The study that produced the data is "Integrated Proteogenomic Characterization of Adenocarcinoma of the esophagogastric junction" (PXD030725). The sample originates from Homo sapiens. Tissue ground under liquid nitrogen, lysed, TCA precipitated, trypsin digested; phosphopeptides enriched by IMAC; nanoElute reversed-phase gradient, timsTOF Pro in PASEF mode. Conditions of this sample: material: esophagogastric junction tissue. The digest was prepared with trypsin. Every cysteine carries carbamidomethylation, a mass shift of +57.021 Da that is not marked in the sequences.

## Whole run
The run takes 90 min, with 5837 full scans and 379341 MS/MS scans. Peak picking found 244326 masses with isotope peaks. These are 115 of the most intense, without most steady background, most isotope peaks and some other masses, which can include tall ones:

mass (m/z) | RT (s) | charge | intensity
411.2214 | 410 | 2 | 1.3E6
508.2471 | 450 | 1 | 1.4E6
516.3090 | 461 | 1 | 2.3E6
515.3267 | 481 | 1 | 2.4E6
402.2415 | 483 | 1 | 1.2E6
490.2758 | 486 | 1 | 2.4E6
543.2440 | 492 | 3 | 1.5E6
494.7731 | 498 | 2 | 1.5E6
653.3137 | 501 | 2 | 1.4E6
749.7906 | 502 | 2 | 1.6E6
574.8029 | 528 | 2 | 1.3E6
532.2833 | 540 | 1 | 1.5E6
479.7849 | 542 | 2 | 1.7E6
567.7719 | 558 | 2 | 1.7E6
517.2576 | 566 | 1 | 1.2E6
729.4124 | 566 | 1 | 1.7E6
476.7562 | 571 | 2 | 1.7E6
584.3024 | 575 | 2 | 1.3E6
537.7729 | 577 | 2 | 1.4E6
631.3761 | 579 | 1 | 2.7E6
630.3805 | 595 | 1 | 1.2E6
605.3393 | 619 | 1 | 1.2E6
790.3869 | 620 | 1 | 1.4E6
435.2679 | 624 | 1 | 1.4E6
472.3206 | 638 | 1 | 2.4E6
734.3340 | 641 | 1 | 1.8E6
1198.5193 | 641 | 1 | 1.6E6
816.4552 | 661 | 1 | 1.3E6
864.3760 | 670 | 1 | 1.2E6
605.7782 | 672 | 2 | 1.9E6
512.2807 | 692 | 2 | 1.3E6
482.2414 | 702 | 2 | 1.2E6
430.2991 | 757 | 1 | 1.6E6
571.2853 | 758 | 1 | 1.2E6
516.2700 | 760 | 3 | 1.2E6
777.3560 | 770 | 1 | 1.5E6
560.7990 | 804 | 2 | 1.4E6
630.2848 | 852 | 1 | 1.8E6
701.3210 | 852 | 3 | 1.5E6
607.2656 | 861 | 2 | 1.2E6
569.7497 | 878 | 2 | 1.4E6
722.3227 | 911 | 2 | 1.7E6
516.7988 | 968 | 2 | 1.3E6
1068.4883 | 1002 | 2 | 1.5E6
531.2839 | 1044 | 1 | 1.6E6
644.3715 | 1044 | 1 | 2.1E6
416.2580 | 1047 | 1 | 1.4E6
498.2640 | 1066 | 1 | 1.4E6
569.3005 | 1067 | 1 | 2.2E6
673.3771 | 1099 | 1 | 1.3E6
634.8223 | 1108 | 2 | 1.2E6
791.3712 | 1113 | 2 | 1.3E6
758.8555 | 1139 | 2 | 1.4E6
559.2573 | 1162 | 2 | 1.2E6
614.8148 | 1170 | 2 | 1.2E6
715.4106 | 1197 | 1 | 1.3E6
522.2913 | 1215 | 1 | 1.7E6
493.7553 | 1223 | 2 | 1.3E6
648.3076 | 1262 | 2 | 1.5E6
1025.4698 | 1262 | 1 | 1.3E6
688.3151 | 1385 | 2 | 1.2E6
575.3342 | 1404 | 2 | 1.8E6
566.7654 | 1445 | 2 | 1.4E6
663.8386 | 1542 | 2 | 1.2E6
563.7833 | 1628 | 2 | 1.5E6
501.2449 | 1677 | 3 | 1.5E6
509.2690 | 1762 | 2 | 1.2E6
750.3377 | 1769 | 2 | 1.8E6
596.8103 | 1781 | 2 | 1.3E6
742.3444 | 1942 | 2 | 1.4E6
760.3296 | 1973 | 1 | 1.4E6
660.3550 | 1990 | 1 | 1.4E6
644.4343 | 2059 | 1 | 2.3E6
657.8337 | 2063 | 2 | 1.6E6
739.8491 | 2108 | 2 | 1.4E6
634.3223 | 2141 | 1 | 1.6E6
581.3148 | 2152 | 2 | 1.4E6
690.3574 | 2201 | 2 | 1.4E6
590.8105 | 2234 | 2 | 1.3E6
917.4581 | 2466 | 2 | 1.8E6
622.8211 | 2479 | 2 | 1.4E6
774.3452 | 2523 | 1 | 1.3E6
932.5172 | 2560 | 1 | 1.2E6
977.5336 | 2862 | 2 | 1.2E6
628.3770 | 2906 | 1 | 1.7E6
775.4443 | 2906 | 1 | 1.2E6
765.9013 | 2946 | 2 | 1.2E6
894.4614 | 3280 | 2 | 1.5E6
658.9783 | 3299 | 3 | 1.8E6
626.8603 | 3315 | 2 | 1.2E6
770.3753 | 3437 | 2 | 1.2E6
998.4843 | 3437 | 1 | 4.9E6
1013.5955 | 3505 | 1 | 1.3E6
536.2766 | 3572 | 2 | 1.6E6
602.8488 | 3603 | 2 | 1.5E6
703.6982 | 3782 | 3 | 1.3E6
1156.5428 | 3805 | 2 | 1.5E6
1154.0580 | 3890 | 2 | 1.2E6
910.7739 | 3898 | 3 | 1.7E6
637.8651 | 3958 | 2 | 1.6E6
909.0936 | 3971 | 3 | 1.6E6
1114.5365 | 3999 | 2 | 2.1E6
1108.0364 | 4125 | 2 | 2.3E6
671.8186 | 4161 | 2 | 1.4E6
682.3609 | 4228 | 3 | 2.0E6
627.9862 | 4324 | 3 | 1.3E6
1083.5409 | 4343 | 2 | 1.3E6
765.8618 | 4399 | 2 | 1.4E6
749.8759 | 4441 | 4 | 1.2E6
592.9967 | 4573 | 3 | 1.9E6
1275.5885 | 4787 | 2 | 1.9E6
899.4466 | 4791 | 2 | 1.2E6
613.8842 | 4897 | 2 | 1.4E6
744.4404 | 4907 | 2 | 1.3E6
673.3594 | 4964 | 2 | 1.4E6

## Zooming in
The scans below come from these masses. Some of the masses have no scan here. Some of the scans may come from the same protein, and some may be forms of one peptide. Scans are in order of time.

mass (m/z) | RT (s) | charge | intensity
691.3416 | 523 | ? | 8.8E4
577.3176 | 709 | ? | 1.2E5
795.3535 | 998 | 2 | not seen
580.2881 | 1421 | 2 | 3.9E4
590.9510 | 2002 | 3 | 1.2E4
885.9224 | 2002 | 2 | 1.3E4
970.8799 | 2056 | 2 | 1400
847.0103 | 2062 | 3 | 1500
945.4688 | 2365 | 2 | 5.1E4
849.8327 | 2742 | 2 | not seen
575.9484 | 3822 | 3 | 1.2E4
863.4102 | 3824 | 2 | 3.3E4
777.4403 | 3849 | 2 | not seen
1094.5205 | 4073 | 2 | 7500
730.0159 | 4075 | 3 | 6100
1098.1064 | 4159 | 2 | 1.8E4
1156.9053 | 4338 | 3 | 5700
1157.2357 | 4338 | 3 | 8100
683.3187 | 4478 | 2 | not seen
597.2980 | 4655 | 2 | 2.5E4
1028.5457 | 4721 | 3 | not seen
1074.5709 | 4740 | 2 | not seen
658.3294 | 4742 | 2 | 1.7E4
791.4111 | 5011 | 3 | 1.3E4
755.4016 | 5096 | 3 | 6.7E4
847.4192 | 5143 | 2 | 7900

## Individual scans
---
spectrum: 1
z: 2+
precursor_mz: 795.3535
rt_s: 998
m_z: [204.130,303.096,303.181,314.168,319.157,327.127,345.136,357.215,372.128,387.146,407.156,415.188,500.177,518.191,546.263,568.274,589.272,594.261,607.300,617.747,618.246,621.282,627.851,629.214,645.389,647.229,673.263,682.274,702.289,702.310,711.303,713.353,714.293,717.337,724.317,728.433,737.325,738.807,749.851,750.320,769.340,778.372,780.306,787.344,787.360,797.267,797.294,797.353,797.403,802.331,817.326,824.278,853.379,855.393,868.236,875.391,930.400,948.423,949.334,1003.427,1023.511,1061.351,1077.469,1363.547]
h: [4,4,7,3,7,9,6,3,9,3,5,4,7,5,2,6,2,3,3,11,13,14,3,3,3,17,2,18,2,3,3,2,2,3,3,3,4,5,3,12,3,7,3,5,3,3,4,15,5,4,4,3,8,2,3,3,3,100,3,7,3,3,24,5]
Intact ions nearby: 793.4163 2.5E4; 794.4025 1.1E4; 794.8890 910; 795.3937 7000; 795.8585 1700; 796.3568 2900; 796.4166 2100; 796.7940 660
Identified fragments:
- y2 +QR, 303.181
- y6, 737.325
- y8 +EH, 1003.427
- y10++ +AC, 617.747
- y11 +E, 1363.547
- y11++, 682.274
- y12++ +L, 738.807
- b7, 853.379
- y11-H2O++, 673.263
- y10++ iso1, 618.246
Top hit: ILEACEHMTSDQR
Match confidence: 0.70
From: Exosome complex component RRP40 (EXOSC3, Q9NQT5), if the peptide is right

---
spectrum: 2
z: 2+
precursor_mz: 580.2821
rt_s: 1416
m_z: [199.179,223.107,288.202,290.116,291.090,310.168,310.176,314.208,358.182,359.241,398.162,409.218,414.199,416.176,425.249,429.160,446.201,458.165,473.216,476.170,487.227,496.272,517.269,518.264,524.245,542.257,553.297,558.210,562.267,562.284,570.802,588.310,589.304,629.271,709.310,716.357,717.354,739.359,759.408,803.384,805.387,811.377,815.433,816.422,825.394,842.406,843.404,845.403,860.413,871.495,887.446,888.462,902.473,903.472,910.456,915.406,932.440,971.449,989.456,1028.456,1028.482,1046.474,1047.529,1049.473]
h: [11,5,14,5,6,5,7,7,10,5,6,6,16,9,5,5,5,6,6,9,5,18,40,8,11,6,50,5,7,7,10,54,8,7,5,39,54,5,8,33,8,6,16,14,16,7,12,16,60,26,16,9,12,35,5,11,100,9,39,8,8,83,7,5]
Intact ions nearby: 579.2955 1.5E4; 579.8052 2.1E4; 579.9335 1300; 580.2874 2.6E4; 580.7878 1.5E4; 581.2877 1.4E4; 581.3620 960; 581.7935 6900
Identified fragments:
- y2 +YK, 310.176
- y4 +SV, 496.272
- y5 +G, 553.297
- y6 +Y, 716.357
- y7 +S, 803.384
- y8 +G, 860.413
- y9 +E, 989.456
- y10 +G, 1046.474
- y8-H2O, 842.406
- y9-H2O, 971.449
- y10-H2O, 1028.456
Top hit: LGEGSYGSVYK
Match confidence: 0.99
From: Serine/threonine-protein kinase 4 (STK4, Q13043)

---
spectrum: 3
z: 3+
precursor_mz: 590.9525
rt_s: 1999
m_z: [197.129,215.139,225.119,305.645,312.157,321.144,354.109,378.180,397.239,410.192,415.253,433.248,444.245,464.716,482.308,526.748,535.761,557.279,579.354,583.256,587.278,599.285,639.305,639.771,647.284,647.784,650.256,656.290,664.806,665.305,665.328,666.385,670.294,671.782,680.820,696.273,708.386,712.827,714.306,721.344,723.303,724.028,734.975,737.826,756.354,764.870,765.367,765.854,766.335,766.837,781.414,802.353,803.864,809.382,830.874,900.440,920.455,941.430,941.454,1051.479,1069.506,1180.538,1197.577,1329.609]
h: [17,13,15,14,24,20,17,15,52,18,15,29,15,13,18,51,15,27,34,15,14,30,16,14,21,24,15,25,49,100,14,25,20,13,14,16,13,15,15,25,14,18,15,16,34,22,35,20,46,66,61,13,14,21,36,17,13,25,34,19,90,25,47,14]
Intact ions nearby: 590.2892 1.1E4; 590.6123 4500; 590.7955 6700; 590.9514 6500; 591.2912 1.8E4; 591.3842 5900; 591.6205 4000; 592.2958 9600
Identified fragments:
- y4, 482.308
- y5 +P, 579.354
- y6 +S, 666.385
- y7 +D, 781.414
- y8 +C, 941.454
- y9 +Q, 1069.506
- y10 +Q, 1197.577
- y10++, 599.285
- y11++ +M, 664.806
- y12++ +I, 721.344
- y13++ +S, 764.870
- y9-H2O, 1051.479
- y9-NH3++, 526.748
- y10-NH3, 1180.538
- y11-NH3++, 656.290
- y12-NH3++, 712.827
- y13-NH3++, 756.354
- b2-H2O, 225.119
- b3-H2O, 312.157
- b14-H2O++, 803.864
- a2, 215.139
- y13++ iso1, 765.367
Top hit: EISIMQQCDSPHVVK
Match confidence: 0.99
From: Serine/threonine-protein kinase 4 (STK4, Q13043)

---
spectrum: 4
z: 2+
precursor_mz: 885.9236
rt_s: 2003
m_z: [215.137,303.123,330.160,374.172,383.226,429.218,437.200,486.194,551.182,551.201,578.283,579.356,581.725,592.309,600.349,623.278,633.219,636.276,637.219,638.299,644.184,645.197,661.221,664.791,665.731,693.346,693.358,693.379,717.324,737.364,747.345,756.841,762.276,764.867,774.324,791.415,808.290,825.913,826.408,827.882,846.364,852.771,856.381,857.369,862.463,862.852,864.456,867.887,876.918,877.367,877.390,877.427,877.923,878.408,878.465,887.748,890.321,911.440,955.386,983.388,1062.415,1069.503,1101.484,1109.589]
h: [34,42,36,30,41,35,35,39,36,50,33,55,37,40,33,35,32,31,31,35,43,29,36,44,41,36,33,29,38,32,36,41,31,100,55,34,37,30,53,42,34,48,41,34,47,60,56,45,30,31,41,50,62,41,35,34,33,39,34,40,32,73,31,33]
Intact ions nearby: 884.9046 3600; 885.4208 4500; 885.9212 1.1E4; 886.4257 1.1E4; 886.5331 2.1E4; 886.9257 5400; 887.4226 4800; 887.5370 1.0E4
The same neutral mass as scan 3, at another charge and at about the same time. The peaks in common include that scan's y5, y9 and y13++.
Identified fragments:
- y5, 579.356
- y9, 1069.503
- y13++, 764.867
- b3 +EIS, 330.160
- a2, 215.137
- precursor-H2O++, 876.918
- precursor-NH3++, 877.427
- precursor-NH3++ iso1, 877.923
Top hit: EISIMQQCDSPHVVK
Match confidence: 0.90
From: Serine/threonine-protein kinase 4 (STK4, Q13043)

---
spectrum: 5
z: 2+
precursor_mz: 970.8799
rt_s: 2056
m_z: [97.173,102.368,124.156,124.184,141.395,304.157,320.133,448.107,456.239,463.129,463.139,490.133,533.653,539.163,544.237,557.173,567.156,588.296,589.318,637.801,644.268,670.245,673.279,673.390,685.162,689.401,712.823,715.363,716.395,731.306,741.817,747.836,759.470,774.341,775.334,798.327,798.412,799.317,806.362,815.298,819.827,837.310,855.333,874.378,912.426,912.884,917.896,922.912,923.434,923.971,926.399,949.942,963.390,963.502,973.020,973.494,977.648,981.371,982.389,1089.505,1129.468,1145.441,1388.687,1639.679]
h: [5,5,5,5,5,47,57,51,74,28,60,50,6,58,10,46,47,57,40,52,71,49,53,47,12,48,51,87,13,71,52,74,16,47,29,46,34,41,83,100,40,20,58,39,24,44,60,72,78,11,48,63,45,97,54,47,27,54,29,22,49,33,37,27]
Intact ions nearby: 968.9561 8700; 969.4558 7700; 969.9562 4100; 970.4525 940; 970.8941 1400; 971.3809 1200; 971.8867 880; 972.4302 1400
Identified fragments:
- y2 +ER, 304.157
- y7, 981.371
- y13++, 819.827
- y14++ +A, 855.333
- b4, 463.139
- b6 +PL, 673.279
- b7 +T, 774.341
- y12-NH3++, 731.306
Top hit: ACACPLTDAECVECER
Match confidence: 0.50
From: Zinc finger protein 330 (ZNF330, Q9Y3S2), if the peptide is right

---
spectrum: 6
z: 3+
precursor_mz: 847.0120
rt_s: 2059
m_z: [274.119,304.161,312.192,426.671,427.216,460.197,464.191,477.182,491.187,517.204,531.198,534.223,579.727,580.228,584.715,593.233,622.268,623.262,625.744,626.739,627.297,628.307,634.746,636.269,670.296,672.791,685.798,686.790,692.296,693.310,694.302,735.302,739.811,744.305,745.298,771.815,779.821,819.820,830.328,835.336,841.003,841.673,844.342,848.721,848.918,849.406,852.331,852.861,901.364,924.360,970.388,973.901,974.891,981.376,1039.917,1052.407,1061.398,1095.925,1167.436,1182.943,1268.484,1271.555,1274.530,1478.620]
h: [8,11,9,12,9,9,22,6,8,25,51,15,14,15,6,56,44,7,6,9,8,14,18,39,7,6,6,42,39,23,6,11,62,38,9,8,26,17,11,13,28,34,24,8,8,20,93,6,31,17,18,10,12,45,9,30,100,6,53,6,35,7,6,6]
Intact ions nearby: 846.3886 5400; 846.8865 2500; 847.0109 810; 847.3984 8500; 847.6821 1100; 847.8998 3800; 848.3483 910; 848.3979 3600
Identified fragments:
- y2 +ER, 304.161
- y3 +C, 464.191
- y4 +E, 593.233
- y5 +V, 692.296
- y6 +C, 852.331
- y6++, 426.671
- y7 +E, 981.376
- y7++, 491.187
- y8 +A, 1052.407
- y9 +D, 1167.436
- y10 +T, 1268.484
- y10++, 634.746
- y12 +PL, 1478.620
- y12++, 739.811
- y13++ +C, 819.820
- b2 +CL, 274.119
- b6, 670.296
- b7 +C, 830.328
- b8 +A, 901.364
- b9 +C, 1061.398
- b9++, 531.198
- b10++ +P, 579.727
- b11++ +L, 636.269
- b12++ +T, 686.790
- b13++ +D, 744.305
- b14++ +A, 779.821
- b15++ +E, 844.342
- b16++ +C, 924.360
- b17++ +V, 973.901
- b20++ +ECE, 1182.943
- y10-H2O++, 625.744
- b13-H2O++, 735.302
- b15-H2O++, 835.336
- precursor-H2O+++, 841.003
- internal-PLT, 312.192
- internal-PLTD, 427.216
- internal-PLTDAE, 627.297
- b10++ iso1, 580.228
Top hit: CLSTHACACPLTDAECVECER
Match confidence: 0.99
From: Zinc finger protein 330 (ZNF330, Q9Y3S2)

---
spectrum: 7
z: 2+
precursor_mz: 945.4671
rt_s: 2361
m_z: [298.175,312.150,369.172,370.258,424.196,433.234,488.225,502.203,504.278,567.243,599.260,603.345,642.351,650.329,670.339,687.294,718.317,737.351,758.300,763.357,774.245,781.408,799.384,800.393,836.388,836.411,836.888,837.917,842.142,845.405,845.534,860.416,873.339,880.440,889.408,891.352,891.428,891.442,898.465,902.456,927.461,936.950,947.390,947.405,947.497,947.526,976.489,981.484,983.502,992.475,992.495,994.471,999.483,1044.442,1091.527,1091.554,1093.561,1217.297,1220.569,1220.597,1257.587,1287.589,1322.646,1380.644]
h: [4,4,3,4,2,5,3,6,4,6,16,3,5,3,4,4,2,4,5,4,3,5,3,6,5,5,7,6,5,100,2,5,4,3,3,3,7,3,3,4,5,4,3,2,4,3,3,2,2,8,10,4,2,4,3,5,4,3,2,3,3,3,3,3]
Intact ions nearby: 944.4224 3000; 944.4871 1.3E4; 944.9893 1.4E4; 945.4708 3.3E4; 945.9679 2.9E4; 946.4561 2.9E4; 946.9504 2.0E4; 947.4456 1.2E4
Identified fragments:
- y4, 433.234
- y5 +A, 504.278
- y6 +V, 603.345
- y8 +CQ, 891.442
- y9 +T, 992.475
- y10 +V, 1091.554
- y11 +E, 1220.597
- y16++, 845.405
- b3 +SLP, 298.175
- b7, 670.339
- b8 +E, 799.384
- b9 +V, 898.465
- b10 +T, 999.483
- b12 +CQ, 1287.589
- y9-NH3++, 488.225
- y16-H2O++, 836.411
- y16-NH3++, 836.888
- b9-H2O, 880.440
- b10-H2O, 981.484
- precursor-NH3++, 936.950
Top hit: SLPVDGTEVTCQVAASQK
Match confidence: 0.99
From: Integrin alpha-2 (ITGA2, P17301)

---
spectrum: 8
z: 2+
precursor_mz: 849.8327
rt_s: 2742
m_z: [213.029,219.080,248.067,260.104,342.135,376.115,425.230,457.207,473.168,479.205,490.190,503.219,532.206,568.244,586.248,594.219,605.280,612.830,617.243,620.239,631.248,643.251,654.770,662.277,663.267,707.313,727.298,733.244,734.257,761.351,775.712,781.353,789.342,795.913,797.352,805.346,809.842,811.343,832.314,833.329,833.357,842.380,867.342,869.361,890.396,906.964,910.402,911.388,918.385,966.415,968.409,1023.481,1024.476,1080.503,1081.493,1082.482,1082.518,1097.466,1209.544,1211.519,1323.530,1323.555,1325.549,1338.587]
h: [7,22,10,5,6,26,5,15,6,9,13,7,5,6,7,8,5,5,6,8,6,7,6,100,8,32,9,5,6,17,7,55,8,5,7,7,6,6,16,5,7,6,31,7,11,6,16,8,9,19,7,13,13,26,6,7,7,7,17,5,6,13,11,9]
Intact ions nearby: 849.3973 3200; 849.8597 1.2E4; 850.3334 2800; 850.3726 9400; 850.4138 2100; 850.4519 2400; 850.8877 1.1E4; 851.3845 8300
Identified fragments:
- y4, 479.205
- y5 +D, 594.219
- y6 +I, 707.313
- y7 +C, 867.342
- y8 +V, 966.415
- y9 +M, 1097.466
- y11 +PE, 1323.555
- y11++, 662.277
- b3 +DME, 376.115
- b4 +P, 473.168
- b6 +EM, 733.244
- b7 +V, 832.314
- a2, 219.080
- internal-PEMV, 457.207
- internal-PEMVC, 617.243
Top hit: DMEPEMVCIDSCGR
Match confidence: 0.99
From: Exosome complex component RRP40 (EXOSC3, Q9NQT5)
Probably mixed in: SCLEEGLEPTCFEK/2 at m/z 849.87, with y6 781.353, b7 789.342, b8 918.385, y8 1023.481, y9 1080.503, y10 1209.544, y11 1338.587

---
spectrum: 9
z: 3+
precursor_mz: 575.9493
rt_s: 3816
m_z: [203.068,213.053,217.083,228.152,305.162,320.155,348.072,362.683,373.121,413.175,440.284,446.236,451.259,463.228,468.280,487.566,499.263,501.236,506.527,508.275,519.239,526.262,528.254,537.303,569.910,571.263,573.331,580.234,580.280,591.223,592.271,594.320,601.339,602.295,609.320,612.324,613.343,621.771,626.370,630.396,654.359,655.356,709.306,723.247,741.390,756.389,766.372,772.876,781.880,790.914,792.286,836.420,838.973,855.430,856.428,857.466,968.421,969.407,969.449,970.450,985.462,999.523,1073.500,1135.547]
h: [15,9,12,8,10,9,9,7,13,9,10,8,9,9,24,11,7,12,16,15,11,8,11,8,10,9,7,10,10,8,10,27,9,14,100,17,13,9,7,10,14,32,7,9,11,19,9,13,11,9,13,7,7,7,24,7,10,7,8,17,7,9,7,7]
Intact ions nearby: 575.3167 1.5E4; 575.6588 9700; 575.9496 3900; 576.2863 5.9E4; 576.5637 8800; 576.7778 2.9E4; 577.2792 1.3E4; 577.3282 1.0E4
Identified fragments:
- y4, 508.275
- y5 +T, 609.320
- y5++, 305.162
- y6 +F, 756.389
- y8 +DN, 985.462
- b4, 468.280
- b5 +W, 654.359
- b6 +S, 741.390
- b7 +D, 856.428
- b8 +N, 970.450
- y8-NH3, 968.421
- b4-NH3, 451.259
- b6-NH3++, 362.683
- a4, 440.284
- internal-PELW, 526.262
Top hit: KPELWSDNFTDFVK
Match confidence: 0.99
From: Serine/threonine-protein kinase 4 (STK4, Q13043)

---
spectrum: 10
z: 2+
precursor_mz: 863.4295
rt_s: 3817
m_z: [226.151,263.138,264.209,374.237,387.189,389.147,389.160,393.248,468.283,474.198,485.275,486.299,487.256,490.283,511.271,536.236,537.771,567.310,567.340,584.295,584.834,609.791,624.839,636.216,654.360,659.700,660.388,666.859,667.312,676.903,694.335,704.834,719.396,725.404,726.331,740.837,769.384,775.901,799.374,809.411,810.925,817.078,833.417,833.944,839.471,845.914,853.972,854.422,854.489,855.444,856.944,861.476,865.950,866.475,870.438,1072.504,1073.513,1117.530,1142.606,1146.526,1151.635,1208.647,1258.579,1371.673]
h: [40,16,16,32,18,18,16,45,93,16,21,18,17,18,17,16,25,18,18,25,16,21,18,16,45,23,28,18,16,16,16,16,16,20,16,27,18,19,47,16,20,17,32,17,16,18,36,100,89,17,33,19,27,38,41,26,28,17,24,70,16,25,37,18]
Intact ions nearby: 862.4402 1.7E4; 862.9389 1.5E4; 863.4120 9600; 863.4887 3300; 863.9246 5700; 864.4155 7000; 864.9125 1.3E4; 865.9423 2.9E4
Identified fragments:
- y3 +FVK, 393.248
- y7, 870.438
- y9 +SD, 1072.504
- y10 +W, 1258.579
- y11 +L, 1371.673
- y13++ +PE, 799.374
- b2 +KP, 226.151
- b4 +EL, 468.283
- b5 +W, 654.360
- b9, 1117.530
- b10++ +T, 609.791
- b11++ +D, 667.312
- b12++ +F, 740.837
- precursor-H2O++, 854.422
- internal-WSD, 389.147
- y9 iso1, 1073.513
Top hit: KPELWSDNFTDFVK
Match confidence: 0.99
From: Serine/threonine-protein kinase 4 (STK4, Q13043)

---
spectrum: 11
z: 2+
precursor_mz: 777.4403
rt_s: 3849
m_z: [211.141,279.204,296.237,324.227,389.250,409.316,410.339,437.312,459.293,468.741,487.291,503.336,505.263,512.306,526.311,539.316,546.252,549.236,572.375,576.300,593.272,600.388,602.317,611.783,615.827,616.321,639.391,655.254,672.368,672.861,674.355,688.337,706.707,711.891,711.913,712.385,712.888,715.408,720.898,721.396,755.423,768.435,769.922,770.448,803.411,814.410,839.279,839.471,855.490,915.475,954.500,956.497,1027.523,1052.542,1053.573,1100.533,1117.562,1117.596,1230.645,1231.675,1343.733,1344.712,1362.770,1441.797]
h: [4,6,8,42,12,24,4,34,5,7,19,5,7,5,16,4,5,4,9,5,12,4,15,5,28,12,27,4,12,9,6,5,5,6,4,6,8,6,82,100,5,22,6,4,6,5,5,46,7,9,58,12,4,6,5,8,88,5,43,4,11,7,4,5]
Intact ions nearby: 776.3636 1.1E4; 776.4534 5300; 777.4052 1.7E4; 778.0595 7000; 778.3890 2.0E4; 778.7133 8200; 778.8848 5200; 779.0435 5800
Identified fragments:
- y3 +LTR, 389.250
- y4 +H, 526.311
- y5 +I, 639.391
- y6 +E, 768.435
- y7 +A, 839.471
- y8 +D, 954.500
- y9 +Y, 1117.562
- y10 +L, 1230.645
- y10++, 615.827
- y11 +L, 1343.733
- y11++, 672.368
- y12++ +P, 720.898
- b2 +IP, 211.141
- b3 +L, 324.227
- b4 +L, 437.312
- b6 +YD, 715.408
- b8 +AE, 915.475
- y9-NH3, 1100.533
- y12-H2O++, 711.891
- y12-NH3++, 712.385
- a4, 409.316
- internal-PLLY, 487.291
- internal-LLYD, 505.263
- internal-PLLYD, 602.317
- y12-NH3++ iso1, 712.888
- y12++ iso1, 721.396
Top hit: IPLLYDAEIHLTR
Match confidence: 0.99
From: Integrin alpha-2 (ITGA2, P17301)

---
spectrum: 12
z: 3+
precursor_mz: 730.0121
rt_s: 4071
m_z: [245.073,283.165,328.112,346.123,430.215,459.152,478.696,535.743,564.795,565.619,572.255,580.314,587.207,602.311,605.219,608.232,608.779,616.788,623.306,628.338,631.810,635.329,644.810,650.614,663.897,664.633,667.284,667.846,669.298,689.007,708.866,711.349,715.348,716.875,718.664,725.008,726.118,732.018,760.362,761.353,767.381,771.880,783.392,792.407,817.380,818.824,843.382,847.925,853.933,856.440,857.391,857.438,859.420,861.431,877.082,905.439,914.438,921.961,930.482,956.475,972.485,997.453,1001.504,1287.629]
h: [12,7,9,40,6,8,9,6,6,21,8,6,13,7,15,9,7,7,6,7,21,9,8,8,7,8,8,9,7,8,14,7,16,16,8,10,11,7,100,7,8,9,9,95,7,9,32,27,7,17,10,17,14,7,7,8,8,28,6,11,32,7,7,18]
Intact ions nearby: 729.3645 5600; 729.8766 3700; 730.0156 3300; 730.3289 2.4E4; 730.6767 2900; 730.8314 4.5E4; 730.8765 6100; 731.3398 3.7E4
Identified fragments:
- y6, 843.382
- y7 +L, 956.475
- y10 +PSF, 1287.629
- y13++ +PAK, 792.407
- y14++ +Q, 856.440
- y15++ +M, 921.961
- y16++ +T, 972.485
- b2 +DE, 245.073
- b3 +T, 346.123
- b5 +MQ, 605.219
- b11++, 616.788
- y13-H2O++, 783.392
- y14-NH3++, 847.925
- b3-H2O, 328.112
- b4-H2O, 459.152
- b5-H2O, 587.207
Top hit: DETMQPAKPSFLEYFEQK
Match confidence: 0.90
From: Serine/threonine-protein kinase 4 (STK4, Q13043)

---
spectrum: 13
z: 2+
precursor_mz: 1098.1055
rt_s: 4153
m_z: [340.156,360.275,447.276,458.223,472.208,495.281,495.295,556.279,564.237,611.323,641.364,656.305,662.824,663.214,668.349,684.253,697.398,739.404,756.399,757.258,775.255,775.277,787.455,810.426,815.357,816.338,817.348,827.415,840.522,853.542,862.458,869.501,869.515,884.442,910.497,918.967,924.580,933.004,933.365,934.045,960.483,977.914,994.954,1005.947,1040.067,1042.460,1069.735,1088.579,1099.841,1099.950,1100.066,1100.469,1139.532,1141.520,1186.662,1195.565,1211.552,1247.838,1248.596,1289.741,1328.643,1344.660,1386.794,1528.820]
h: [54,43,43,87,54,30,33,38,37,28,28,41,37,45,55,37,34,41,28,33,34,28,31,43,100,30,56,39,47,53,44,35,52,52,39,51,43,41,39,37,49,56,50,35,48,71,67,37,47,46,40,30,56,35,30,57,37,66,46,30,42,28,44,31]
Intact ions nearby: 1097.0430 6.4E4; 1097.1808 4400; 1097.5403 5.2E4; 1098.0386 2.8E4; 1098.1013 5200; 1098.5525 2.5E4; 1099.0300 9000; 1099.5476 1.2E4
Identified fragments:
- y8, 853.542
- y9 +A, 924.580
- y17++, 869.501
- b4, 458.223
- b6 +PL, 668.349
- b7 +A, 739.404
- b8 +A, 810.426
- b18++, 918.967
- b13-H2O++, 662.824
Top hit: [Acetyl]-ASEKPLAAVTCTAPVNIAVIK
Match confidence: 0.85
Next best: ASEK[Acetyl]PLAAVTCTAPVNIAVIK - 0.05
From: Diphosphomevalonate decarboxylase (MVD, P53602)

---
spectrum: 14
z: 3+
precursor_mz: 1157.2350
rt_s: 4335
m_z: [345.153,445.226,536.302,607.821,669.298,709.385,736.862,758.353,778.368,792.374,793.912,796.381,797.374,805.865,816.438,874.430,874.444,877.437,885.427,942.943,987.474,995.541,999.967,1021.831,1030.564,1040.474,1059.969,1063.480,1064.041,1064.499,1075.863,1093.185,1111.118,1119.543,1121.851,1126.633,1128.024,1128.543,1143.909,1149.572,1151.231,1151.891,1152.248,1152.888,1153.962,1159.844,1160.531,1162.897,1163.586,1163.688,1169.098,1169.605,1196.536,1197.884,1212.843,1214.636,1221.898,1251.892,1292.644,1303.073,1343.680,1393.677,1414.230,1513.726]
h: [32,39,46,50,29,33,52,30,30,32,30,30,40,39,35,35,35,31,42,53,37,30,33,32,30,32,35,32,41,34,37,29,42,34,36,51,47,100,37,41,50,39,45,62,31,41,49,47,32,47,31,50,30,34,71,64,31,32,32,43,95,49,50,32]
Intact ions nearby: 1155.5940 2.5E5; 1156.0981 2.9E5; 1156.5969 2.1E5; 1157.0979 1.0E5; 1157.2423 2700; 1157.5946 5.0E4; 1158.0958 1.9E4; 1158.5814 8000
Identified fragments:
- y9, 1030.564
- y11 +PS, 1214.636
- y11++, 607.821
- y12 +E, 1343.680
- y15++ +YIQ, 874.444
- y20++, 1169.098
- y22++ +SC, 1292.644
- b3 +NMV, 345.153
- b8, 885.427
- b16++, 942.943
- b19++ +IQE, 1128.024
- b6-NH3, 669.298
- precursor-NH3+++, 1151.231
- y20++ iso1, 1169.605
Top hit: NMVVNQAQSCPEHIIYIQEPSDVVNSLDLR with an M+1 precursor
Match confidence: 0.40
Next best: NMVVN[Deamidated]QAQSCPEHIIYIQEPSDVVNSLDLR - 0.35; NMVVNQ[Deamidated]AQSCPEHIIYIQEPSDVVNSLDLR - 0.05
From: Integrin alpha-2 (ITGA2, P17301)

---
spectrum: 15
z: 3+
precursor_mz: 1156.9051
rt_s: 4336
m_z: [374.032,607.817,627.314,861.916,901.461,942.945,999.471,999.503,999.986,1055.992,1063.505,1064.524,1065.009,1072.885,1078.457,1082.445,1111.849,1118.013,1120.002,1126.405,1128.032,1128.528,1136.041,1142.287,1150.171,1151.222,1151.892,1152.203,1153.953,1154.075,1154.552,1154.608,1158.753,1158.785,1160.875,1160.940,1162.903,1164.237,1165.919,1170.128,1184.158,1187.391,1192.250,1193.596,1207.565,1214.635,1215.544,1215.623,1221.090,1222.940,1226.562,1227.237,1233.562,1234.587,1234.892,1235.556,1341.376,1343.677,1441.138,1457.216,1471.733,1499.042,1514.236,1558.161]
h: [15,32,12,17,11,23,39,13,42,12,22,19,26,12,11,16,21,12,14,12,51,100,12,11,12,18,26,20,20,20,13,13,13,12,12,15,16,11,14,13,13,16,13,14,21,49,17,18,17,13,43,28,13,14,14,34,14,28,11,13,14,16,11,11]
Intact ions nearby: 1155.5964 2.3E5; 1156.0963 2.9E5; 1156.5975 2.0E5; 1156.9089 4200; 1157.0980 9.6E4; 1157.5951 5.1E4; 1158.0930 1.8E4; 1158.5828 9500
Identified fragments:
- y11, 1214.635
- y11++, 607.817
- y12 +E, 1343.677
- y13 +Q, 1471.733
- b16++, 942.945
- b17++ +I, 999.471
- b18++ +Q, 1063.505
- b19++ +E, 1128.032
- precursor-NH3+++, 1151.222
- b19++ iso1, 1128.528
Top hit: NMVVNQAQSCPEHIIYIQEPSDVVNSLDLR
Match confidence: 0.60
From: Integrin alpha-2 (ITGA2, P17301), if the peptide is right

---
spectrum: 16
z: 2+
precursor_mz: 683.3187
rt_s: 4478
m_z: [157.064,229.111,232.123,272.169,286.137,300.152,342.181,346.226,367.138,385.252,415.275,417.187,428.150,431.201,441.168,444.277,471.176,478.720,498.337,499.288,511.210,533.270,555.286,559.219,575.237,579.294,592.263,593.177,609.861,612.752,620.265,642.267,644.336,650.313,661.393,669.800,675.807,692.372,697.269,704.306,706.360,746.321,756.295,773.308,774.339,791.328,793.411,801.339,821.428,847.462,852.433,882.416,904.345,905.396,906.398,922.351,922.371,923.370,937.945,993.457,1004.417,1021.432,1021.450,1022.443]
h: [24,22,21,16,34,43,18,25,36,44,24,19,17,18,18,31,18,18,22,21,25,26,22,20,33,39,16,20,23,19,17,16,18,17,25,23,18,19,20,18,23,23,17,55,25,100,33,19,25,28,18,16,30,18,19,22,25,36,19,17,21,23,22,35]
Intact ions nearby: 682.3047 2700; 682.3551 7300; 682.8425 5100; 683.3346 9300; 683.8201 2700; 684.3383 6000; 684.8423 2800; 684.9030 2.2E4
Identified fragments:
- y4, 444.277
- y6 +MM, 706.360
- b7, 791.328
- b8 +M, 922.371
- b9 +V, 1021.432
- b6-H2O, 642.267
- b7-H2O, 773.308
- b8-H2O, 904.345
- b9-NH3, 1004.417
Top hit: DLDSQTMMVLVN
Match confidence: 0.25
From: Alpha-1-antichymotrypsin (SERPINA3, P01011), if the peptide is right

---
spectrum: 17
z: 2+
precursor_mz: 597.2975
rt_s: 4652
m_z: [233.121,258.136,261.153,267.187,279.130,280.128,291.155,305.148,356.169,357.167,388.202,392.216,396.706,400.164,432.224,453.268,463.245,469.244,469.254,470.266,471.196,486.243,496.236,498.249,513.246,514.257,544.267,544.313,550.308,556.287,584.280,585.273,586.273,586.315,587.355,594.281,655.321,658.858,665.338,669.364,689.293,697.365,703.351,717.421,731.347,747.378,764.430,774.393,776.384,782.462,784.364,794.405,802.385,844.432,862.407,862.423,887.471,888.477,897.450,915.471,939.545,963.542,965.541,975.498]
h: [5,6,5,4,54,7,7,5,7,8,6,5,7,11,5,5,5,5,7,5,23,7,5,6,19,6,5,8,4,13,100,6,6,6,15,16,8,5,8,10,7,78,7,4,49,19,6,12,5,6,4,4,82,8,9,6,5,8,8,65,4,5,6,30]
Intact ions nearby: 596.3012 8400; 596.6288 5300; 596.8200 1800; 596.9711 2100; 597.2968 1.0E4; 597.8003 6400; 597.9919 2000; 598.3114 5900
Identified fragments:
- y2 +PY, 279.130
- y3 +L, 392.216
- y4 +A, 463.245
- y6 +FH, 747.378
- y7 +D, 862.407
- y8 +L, 975.498
- b5, 594.281
- b6 +H, 731.347
- b7 +A, 802.385
- b8 +L, 915.471
- b6-H2O++, 357.167
- b7-H2O, 784.364
- b8-H2O, 897.450
- a6, 703.351
- a7, 774.393
- a8, 887.471
- internal-FHA, 356.169
- internal-FHAL, 469.254
- internal-DFHA, 471.196
- internal-LDFH, 513.246
Top hit: AFLDFHALPY
Match confidence: 0.99
From: Prostaglandin E synthase 2 (PTGES2, Q9H7Z7)

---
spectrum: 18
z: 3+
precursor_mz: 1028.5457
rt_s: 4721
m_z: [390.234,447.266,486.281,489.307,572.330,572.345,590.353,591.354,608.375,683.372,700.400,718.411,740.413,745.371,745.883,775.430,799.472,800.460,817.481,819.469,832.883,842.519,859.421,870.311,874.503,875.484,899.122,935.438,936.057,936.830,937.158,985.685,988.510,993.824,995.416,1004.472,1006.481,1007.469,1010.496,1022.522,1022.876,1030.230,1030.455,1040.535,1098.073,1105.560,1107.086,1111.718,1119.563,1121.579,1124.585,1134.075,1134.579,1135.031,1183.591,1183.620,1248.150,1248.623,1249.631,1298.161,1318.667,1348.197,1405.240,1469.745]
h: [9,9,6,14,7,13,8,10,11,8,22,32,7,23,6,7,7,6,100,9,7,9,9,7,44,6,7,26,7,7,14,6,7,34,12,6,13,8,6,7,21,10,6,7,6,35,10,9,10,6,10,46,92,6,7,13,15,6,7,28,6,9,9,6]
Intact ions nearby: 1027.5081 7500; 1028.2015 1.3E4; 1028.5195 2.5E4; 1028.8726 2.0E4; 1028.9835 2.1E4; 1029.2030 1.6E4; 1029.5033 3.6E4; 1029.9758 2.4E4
Identified fragments:
- y7, 683.372
- y14++, 745.371
- y16++ +LD, 859.421
- y21++, 1105.560
- y22++ +G, 1134.075
- y23++ +V, 1183.620
- y25++ +TQ, 1298.161
- b3 +YII, 390.234
- b4 +V, 489.307
- b5 +T, 590.353
- b6 +Q, 718.411
- b7 +V, 817.481
- b8 +G, 874.503
- b5-H2O, 572.345
- b6-H2O, 700.400
- b7-H2O, 799.472
- b7-NH3, 800.460
- precursor-H2O+++, 1022.522
- precursor-NH3+++, 1022.876
- y22++ iso1, 1134.579
Top hit: YIIVTQVGPGPQILDDPCAHLLGPDGLPK
Match confidence: 0.90
From: Diphosphomevalonate decarboxylase (MVD, P53602)

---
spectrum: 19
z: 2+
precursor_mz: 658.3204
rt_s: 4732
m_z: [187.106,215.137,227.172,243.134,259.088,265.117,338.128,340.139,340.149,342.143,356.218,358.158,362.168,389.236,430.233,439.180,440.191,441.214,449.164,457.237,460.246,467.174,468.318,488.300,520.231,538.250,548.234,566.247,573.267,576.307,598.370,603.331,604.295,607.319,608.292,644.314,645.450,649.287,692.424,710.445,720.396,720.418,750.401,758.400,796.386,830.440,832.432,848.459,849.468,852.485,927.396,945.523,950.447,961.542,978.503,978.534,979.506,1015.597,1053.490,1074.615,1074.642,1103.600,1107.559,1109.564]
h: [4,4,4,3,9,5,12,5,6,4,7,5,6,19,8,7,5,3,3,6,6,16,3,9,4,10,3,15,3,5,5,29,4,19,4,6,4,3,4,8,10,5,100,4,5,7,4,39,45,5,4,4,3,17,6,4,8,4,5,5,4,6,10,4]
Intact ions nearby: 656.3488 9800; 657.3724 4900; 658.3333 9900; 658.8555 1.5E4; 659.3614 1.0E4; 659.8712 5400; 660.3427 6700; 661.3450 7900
Identified fragments:
- y3 +LEK, 389.236
- y4 +V, 488.300
- y5 +D, 603.331
- y6 +F, 750.401
- y7 +V, 849.468
- y8 +E, 978.503
- y9 +E, 1107.559
- b3 +[Gln->pyro-Glu]-QPE, 338.128
- b4 +E, 467.174
- b5 +V, 566.247
- b8 +FDV, 927.396
- y7-NH3, 832.432
- b4-H2O, 449.164
- b5-H2O, 548.234
- a4, 439.180
- a5, 538.250
- internal-LE-CO, 215.137
- internal-LE, 243.134
- internal-EEV-H2O, 340.149
- internal-EEV, 358.158
- internal-VFD, 362.168
Top hit: [Gln->pyro-Glu]-QPEEVFDVLEK
Match confidence: 0.99
From: Serine/threonine-protein kinase 4 (STK4, Q13043) (or a close relative)

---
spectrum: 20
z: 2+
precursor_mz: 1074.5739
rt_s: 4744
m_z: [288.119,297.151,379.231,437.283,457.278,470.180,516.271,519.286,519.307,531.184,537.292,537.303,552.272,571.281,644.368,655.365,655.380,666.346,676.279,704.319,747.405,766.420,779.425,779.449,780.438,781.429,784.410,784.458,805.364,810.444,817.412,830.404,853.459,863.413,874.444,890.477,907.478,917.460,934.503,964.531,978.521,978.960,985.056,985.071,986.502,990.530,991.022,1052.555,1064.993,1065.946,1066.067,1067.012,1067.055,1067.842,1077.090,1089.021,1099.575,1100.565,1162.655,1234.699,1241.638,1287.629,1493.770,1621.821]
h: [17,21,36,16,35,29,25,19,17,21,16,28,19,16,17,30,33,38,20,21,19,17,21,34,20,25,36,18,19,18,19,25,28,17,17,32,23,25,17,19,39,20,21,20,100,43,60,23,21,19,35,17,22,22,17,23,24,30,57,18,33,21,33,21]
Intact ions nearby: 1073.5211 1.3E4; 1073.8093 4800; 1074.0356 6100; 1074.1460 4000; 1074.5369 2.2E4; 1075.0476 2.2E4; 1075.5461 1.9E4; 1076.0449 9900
Identified fragments:
- y5, 457.278
- y7 +PT, 655.380
- y8 +E, 784.410
- y10 +AM, 986.502
- y11 +L, 1099.575
- y13 +AA, 1241.638
- y20++, 990.530
- b4, 379.231
- b6 +SA, 537.303
- b7 +E, 666.346
- b8 +L, 779.425
- b9 +Q, 907.478
- b10 +A, 978.521
- b12 +AL, 1162.655
- b15 +AME, 1493.770
- y8-H2O, 766.420
- b6-H2O, 519.286
- b9-NH3, 890.477
- precursor-NH3++, 1066.067
- internal-SAE, 288.119
Top hit: PAPLSAELQAALAMEPTPGGVK
Match confidence: 0.99
From: Diphosphomevalonate decarboxylase (MVD, P53602)

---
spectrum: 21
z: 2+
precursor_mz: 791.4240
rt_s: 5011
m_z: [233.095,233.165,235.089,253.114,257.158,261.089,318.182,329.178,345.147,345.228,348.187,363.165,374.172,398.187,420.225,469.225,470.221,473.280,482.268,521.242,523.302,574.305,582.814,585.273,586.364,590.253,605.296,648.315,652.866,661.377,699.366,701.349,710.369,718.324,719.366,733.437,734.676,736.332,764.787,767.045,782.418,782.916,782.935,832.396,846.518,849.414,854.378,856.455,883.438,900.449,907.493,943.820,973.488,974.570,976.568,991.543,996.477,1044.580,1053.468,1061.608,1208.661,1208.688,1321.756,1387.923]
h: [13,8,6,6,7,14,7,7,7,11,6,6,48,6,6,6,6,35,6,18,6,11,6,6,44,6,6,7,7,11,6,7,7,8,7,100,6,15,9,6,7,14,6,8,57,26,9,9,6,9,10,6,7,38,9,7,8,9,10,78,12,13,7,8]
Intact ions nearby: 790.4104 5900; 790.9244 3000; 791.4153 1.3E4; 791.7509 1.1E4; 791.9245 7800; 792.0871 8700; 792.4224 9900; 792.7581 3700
Identified fragments:
- y3 +AVR, 345.228
- y4 +Q, 473.280
- y5 +I, 586.364
- y6 +F, 733.437
- y7 +L, 846.518
- y8 +Q, 974.570
- y9 +S, 1061.608
- y10 +F, 1208.688
- y11 +L, 1321.756
- y11++, 661.377
- b2 +ME, 261.089
- b3 +L, 374.172
- b4 +F, 521.242
- b6 +SQ, 736.332
- b7 +L, 849.414
- b8 +F, 996.477
- y2-NH3, 257.158
- y9-NH3, 1044.580
- y11-NH3++, 652.866
- b5-H2O, 590.253
- b6-H2O, 718.324
- b7-NH3, 832.396
- a2, 233.095
- precursor-H2O++, 782.418
- precursor-NH3++, 782.916
- internal-SQL, 329.178
- internal-LFS, 348.187
- internal-FSQ, 363.165
Top hit: MELFSQLFIQAVR
Match confidence: 0.99
From: Cancer-related nucleoside-triphosphatase (NTPCR, Q9BSD7)

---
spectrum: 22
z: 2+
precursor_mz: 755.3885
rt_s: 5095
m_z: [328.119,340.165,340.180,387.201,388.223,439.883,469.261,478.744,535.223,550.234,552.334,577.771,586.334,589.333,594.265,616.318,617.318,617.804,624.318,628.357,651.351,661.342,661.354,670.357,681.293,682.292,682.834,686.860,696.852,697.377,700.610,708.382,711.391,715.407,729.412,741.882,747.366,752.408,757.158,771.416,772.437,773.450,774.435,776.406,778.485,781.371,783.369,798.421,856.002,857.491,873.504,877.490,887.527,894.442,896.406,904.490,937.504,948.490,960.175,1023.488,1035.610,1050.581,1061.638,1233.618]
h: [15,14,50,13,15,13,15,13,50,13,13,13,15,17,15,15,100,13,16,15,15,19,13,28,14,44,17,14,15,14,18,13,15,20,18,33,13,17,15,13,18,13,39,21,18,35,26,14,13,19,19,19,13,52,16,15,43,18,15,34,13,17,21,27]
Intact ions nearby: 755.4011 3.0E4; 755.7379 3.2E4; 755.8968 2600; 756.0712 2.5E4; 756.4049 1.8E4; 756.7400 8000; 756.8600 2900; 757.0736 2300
Identified fragments:
- y5, 535.223
- y6 +F, 682.292
- y7 +V, 781.371
- y8 +I, 894.442
- y9 +E, 1023.488
- y11 +PL, 1233.618
- y11++, 617.318
- b6, 729.412
- b6-H2O, 711.391
- internal-PLEIV, 552.334
Top hit: LYPLEIVFGMN[Deamidated]GR
Match confidence: 0.85
From: Exosome complex component RRP40 (EXOSC3, Q9NQT5)

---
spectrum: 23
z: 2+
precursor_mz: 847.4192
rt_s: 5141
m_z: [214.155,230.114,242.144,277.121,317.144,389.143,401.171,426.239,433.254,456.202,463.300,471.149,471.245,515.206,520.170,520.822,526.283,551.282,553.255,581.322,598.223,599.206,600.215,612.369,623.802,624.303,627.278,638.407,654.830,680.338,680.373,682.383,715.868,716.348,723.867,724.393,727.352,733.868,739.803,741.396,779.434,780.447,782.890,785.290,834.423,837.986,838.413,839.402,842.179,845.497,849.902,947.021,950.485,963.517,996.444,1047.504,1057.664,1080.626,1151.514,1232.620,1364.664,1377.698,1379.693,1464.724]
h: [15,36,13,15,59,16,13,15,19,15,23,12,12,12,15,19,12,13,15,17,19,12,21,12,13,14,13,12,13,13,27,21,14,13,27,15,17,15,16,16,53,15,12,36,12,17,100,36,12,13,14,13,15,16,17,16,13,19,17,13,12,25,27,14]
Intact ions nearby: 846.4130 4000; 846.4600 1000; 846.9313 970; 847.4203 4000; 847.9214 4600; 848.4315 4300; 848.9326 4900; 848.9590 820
Identified fragments:
- y2 +PN, 230.114
- y3 +S, 317.144
- y6 +HLI, 680.373
- y7 +V, 779.434
- y11++, 654.830
- y12 +A, 1379.693
- b9, 1151.514
- b11 +LI, 1377.698
- b12 +S, 1464.724
- y5-NH3, 526.283
- b5-H2O, 598.223
- b5-NH3, 599.206
- b6-NH3, 785.290
- b8-H2O, 996.444
- b10-H2O++, 623.802
- b10-NH3++, 624.303
- b11-H2O++, 680.338
- b12-H2O++, 723.867
- precursor-H2O++, 838.413
- internal-LVHL, 463.300
Top hit: QWADDWLVHLISPN
Match confidence: 0.99
From: Prostaglandin E synthase 2 (PTGES2, Q9H7Z7)

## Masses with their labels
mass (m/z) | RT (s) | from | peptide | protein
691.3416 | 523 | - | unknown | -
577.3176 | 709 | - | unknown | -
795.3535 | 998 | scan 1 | ILEACEHMTSDQR (uncertain) | EXOSC3, if the peptide is right
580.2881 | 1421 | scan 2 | LGEGSYGSVYK | STK4
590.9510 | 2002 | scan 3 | EISIMQQCDSPHVVK | STK4
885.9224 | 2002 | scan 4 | EISIMQQCDSPHVVK | STK4
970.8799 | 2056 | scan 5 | ACACPLTDAECVECER (only a guess) | ZNF330, if the peptide is right
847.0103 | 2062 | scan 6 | CLSTHACACPLTDAECVECER | ZNF330
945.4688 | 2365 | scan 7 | SLPVDGTEVTCQVAASQK | ITGA2
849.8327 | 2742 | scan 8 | DMEPEMVCIDSCGR | EXOSC3
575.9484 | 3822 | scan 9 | KPELWSDNFTDFVK | STK4
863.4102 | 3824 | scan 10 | KPELWSDNFTDFVK | STK4
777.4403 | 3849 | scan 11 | IPLLYDAEIHLTR | ITGA2
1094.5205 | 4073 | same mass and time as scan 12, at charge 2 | DETMQPAKPSFLEYFEQK | STK4
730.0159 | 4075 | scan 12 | DETMQPAKPSFLEYFEQK | STK4
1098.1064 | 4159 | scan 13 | [Acetyl]-ASEKPLAAVTCTAPVNIAVIK (site uncertain) | MVD
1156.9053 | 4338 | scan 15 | NMVVNQAQSCPEHIIYIQEPSDVVNSLDLR (uncertain) | ITGA2, if the peptide is right
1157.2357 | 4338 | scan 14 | NMVVNQAQSCPEHIIYIQEPSDVVNSLDLR with an M+1 precursor (modification uncertain) | ITGA2
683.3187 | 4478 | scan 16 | DLDSQTMMVLVN (only a guess) | SERPINA3, if the peptide is right
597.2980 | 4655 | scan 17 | AFLDFHALPY | PTGES2
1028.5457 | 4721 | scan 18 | YIIVTQVGPGPQILDDPCAHLLGPDGLPK | MVD
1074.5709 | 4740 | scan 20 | PAPLSAELQAALAMEPTPGGVK | MVD
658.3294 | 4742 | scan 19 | [Gln->pyro-Glu]-QPEEVFDVLEK | STK4 (or a close relative)
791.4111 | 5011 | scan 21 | MELFSQLFIQAVR | NTPCR
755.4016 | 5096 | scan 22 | LYPLEIVFGMN[Deamidated]GR | EXOSC3
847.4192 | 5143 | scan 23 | QWADDWLVHLISPN | PTGES2

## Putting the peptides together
- Scans 2, 3, 4, 9, 10, 12 and 19: 5 peptides of Serine/threonine-protein kinase 4 (STK4, Q13043). These scans cover residues 25-46, 73-87, 246-259 and 385-402 of its 487 residues. 1 of the peptides could also come from a close relative.
- Scans 7, 11 and 14: 3 peptides of Integrin alpha-2 (ITGA2, P17301). These scans cover residues 728-757, 855-872 and 930-942 of its 1181 residues. Scan 15 may belong here too.
- Scans 8 and 22: 2 peptides of Exosome complex component RRP40 (EXOSC3, Q9NQT5). These scans cover residues 173-186 and 224-236 of its 275 residues. Scan 1 may belong here too.
- Scans 13, 18 and 20: 3 peptides of Diphosphomevalonate decarboxylase (MVD, P53602). These scans cover residues 2-22 and 347-397 of its 400 residues.
- Scans 17 and 23: 2 peptides of Prostaglandin E synthase 2 (PTGES2, Q9H7Z7). These scans cover residues 118-127 and 236-249 of its 377 residues.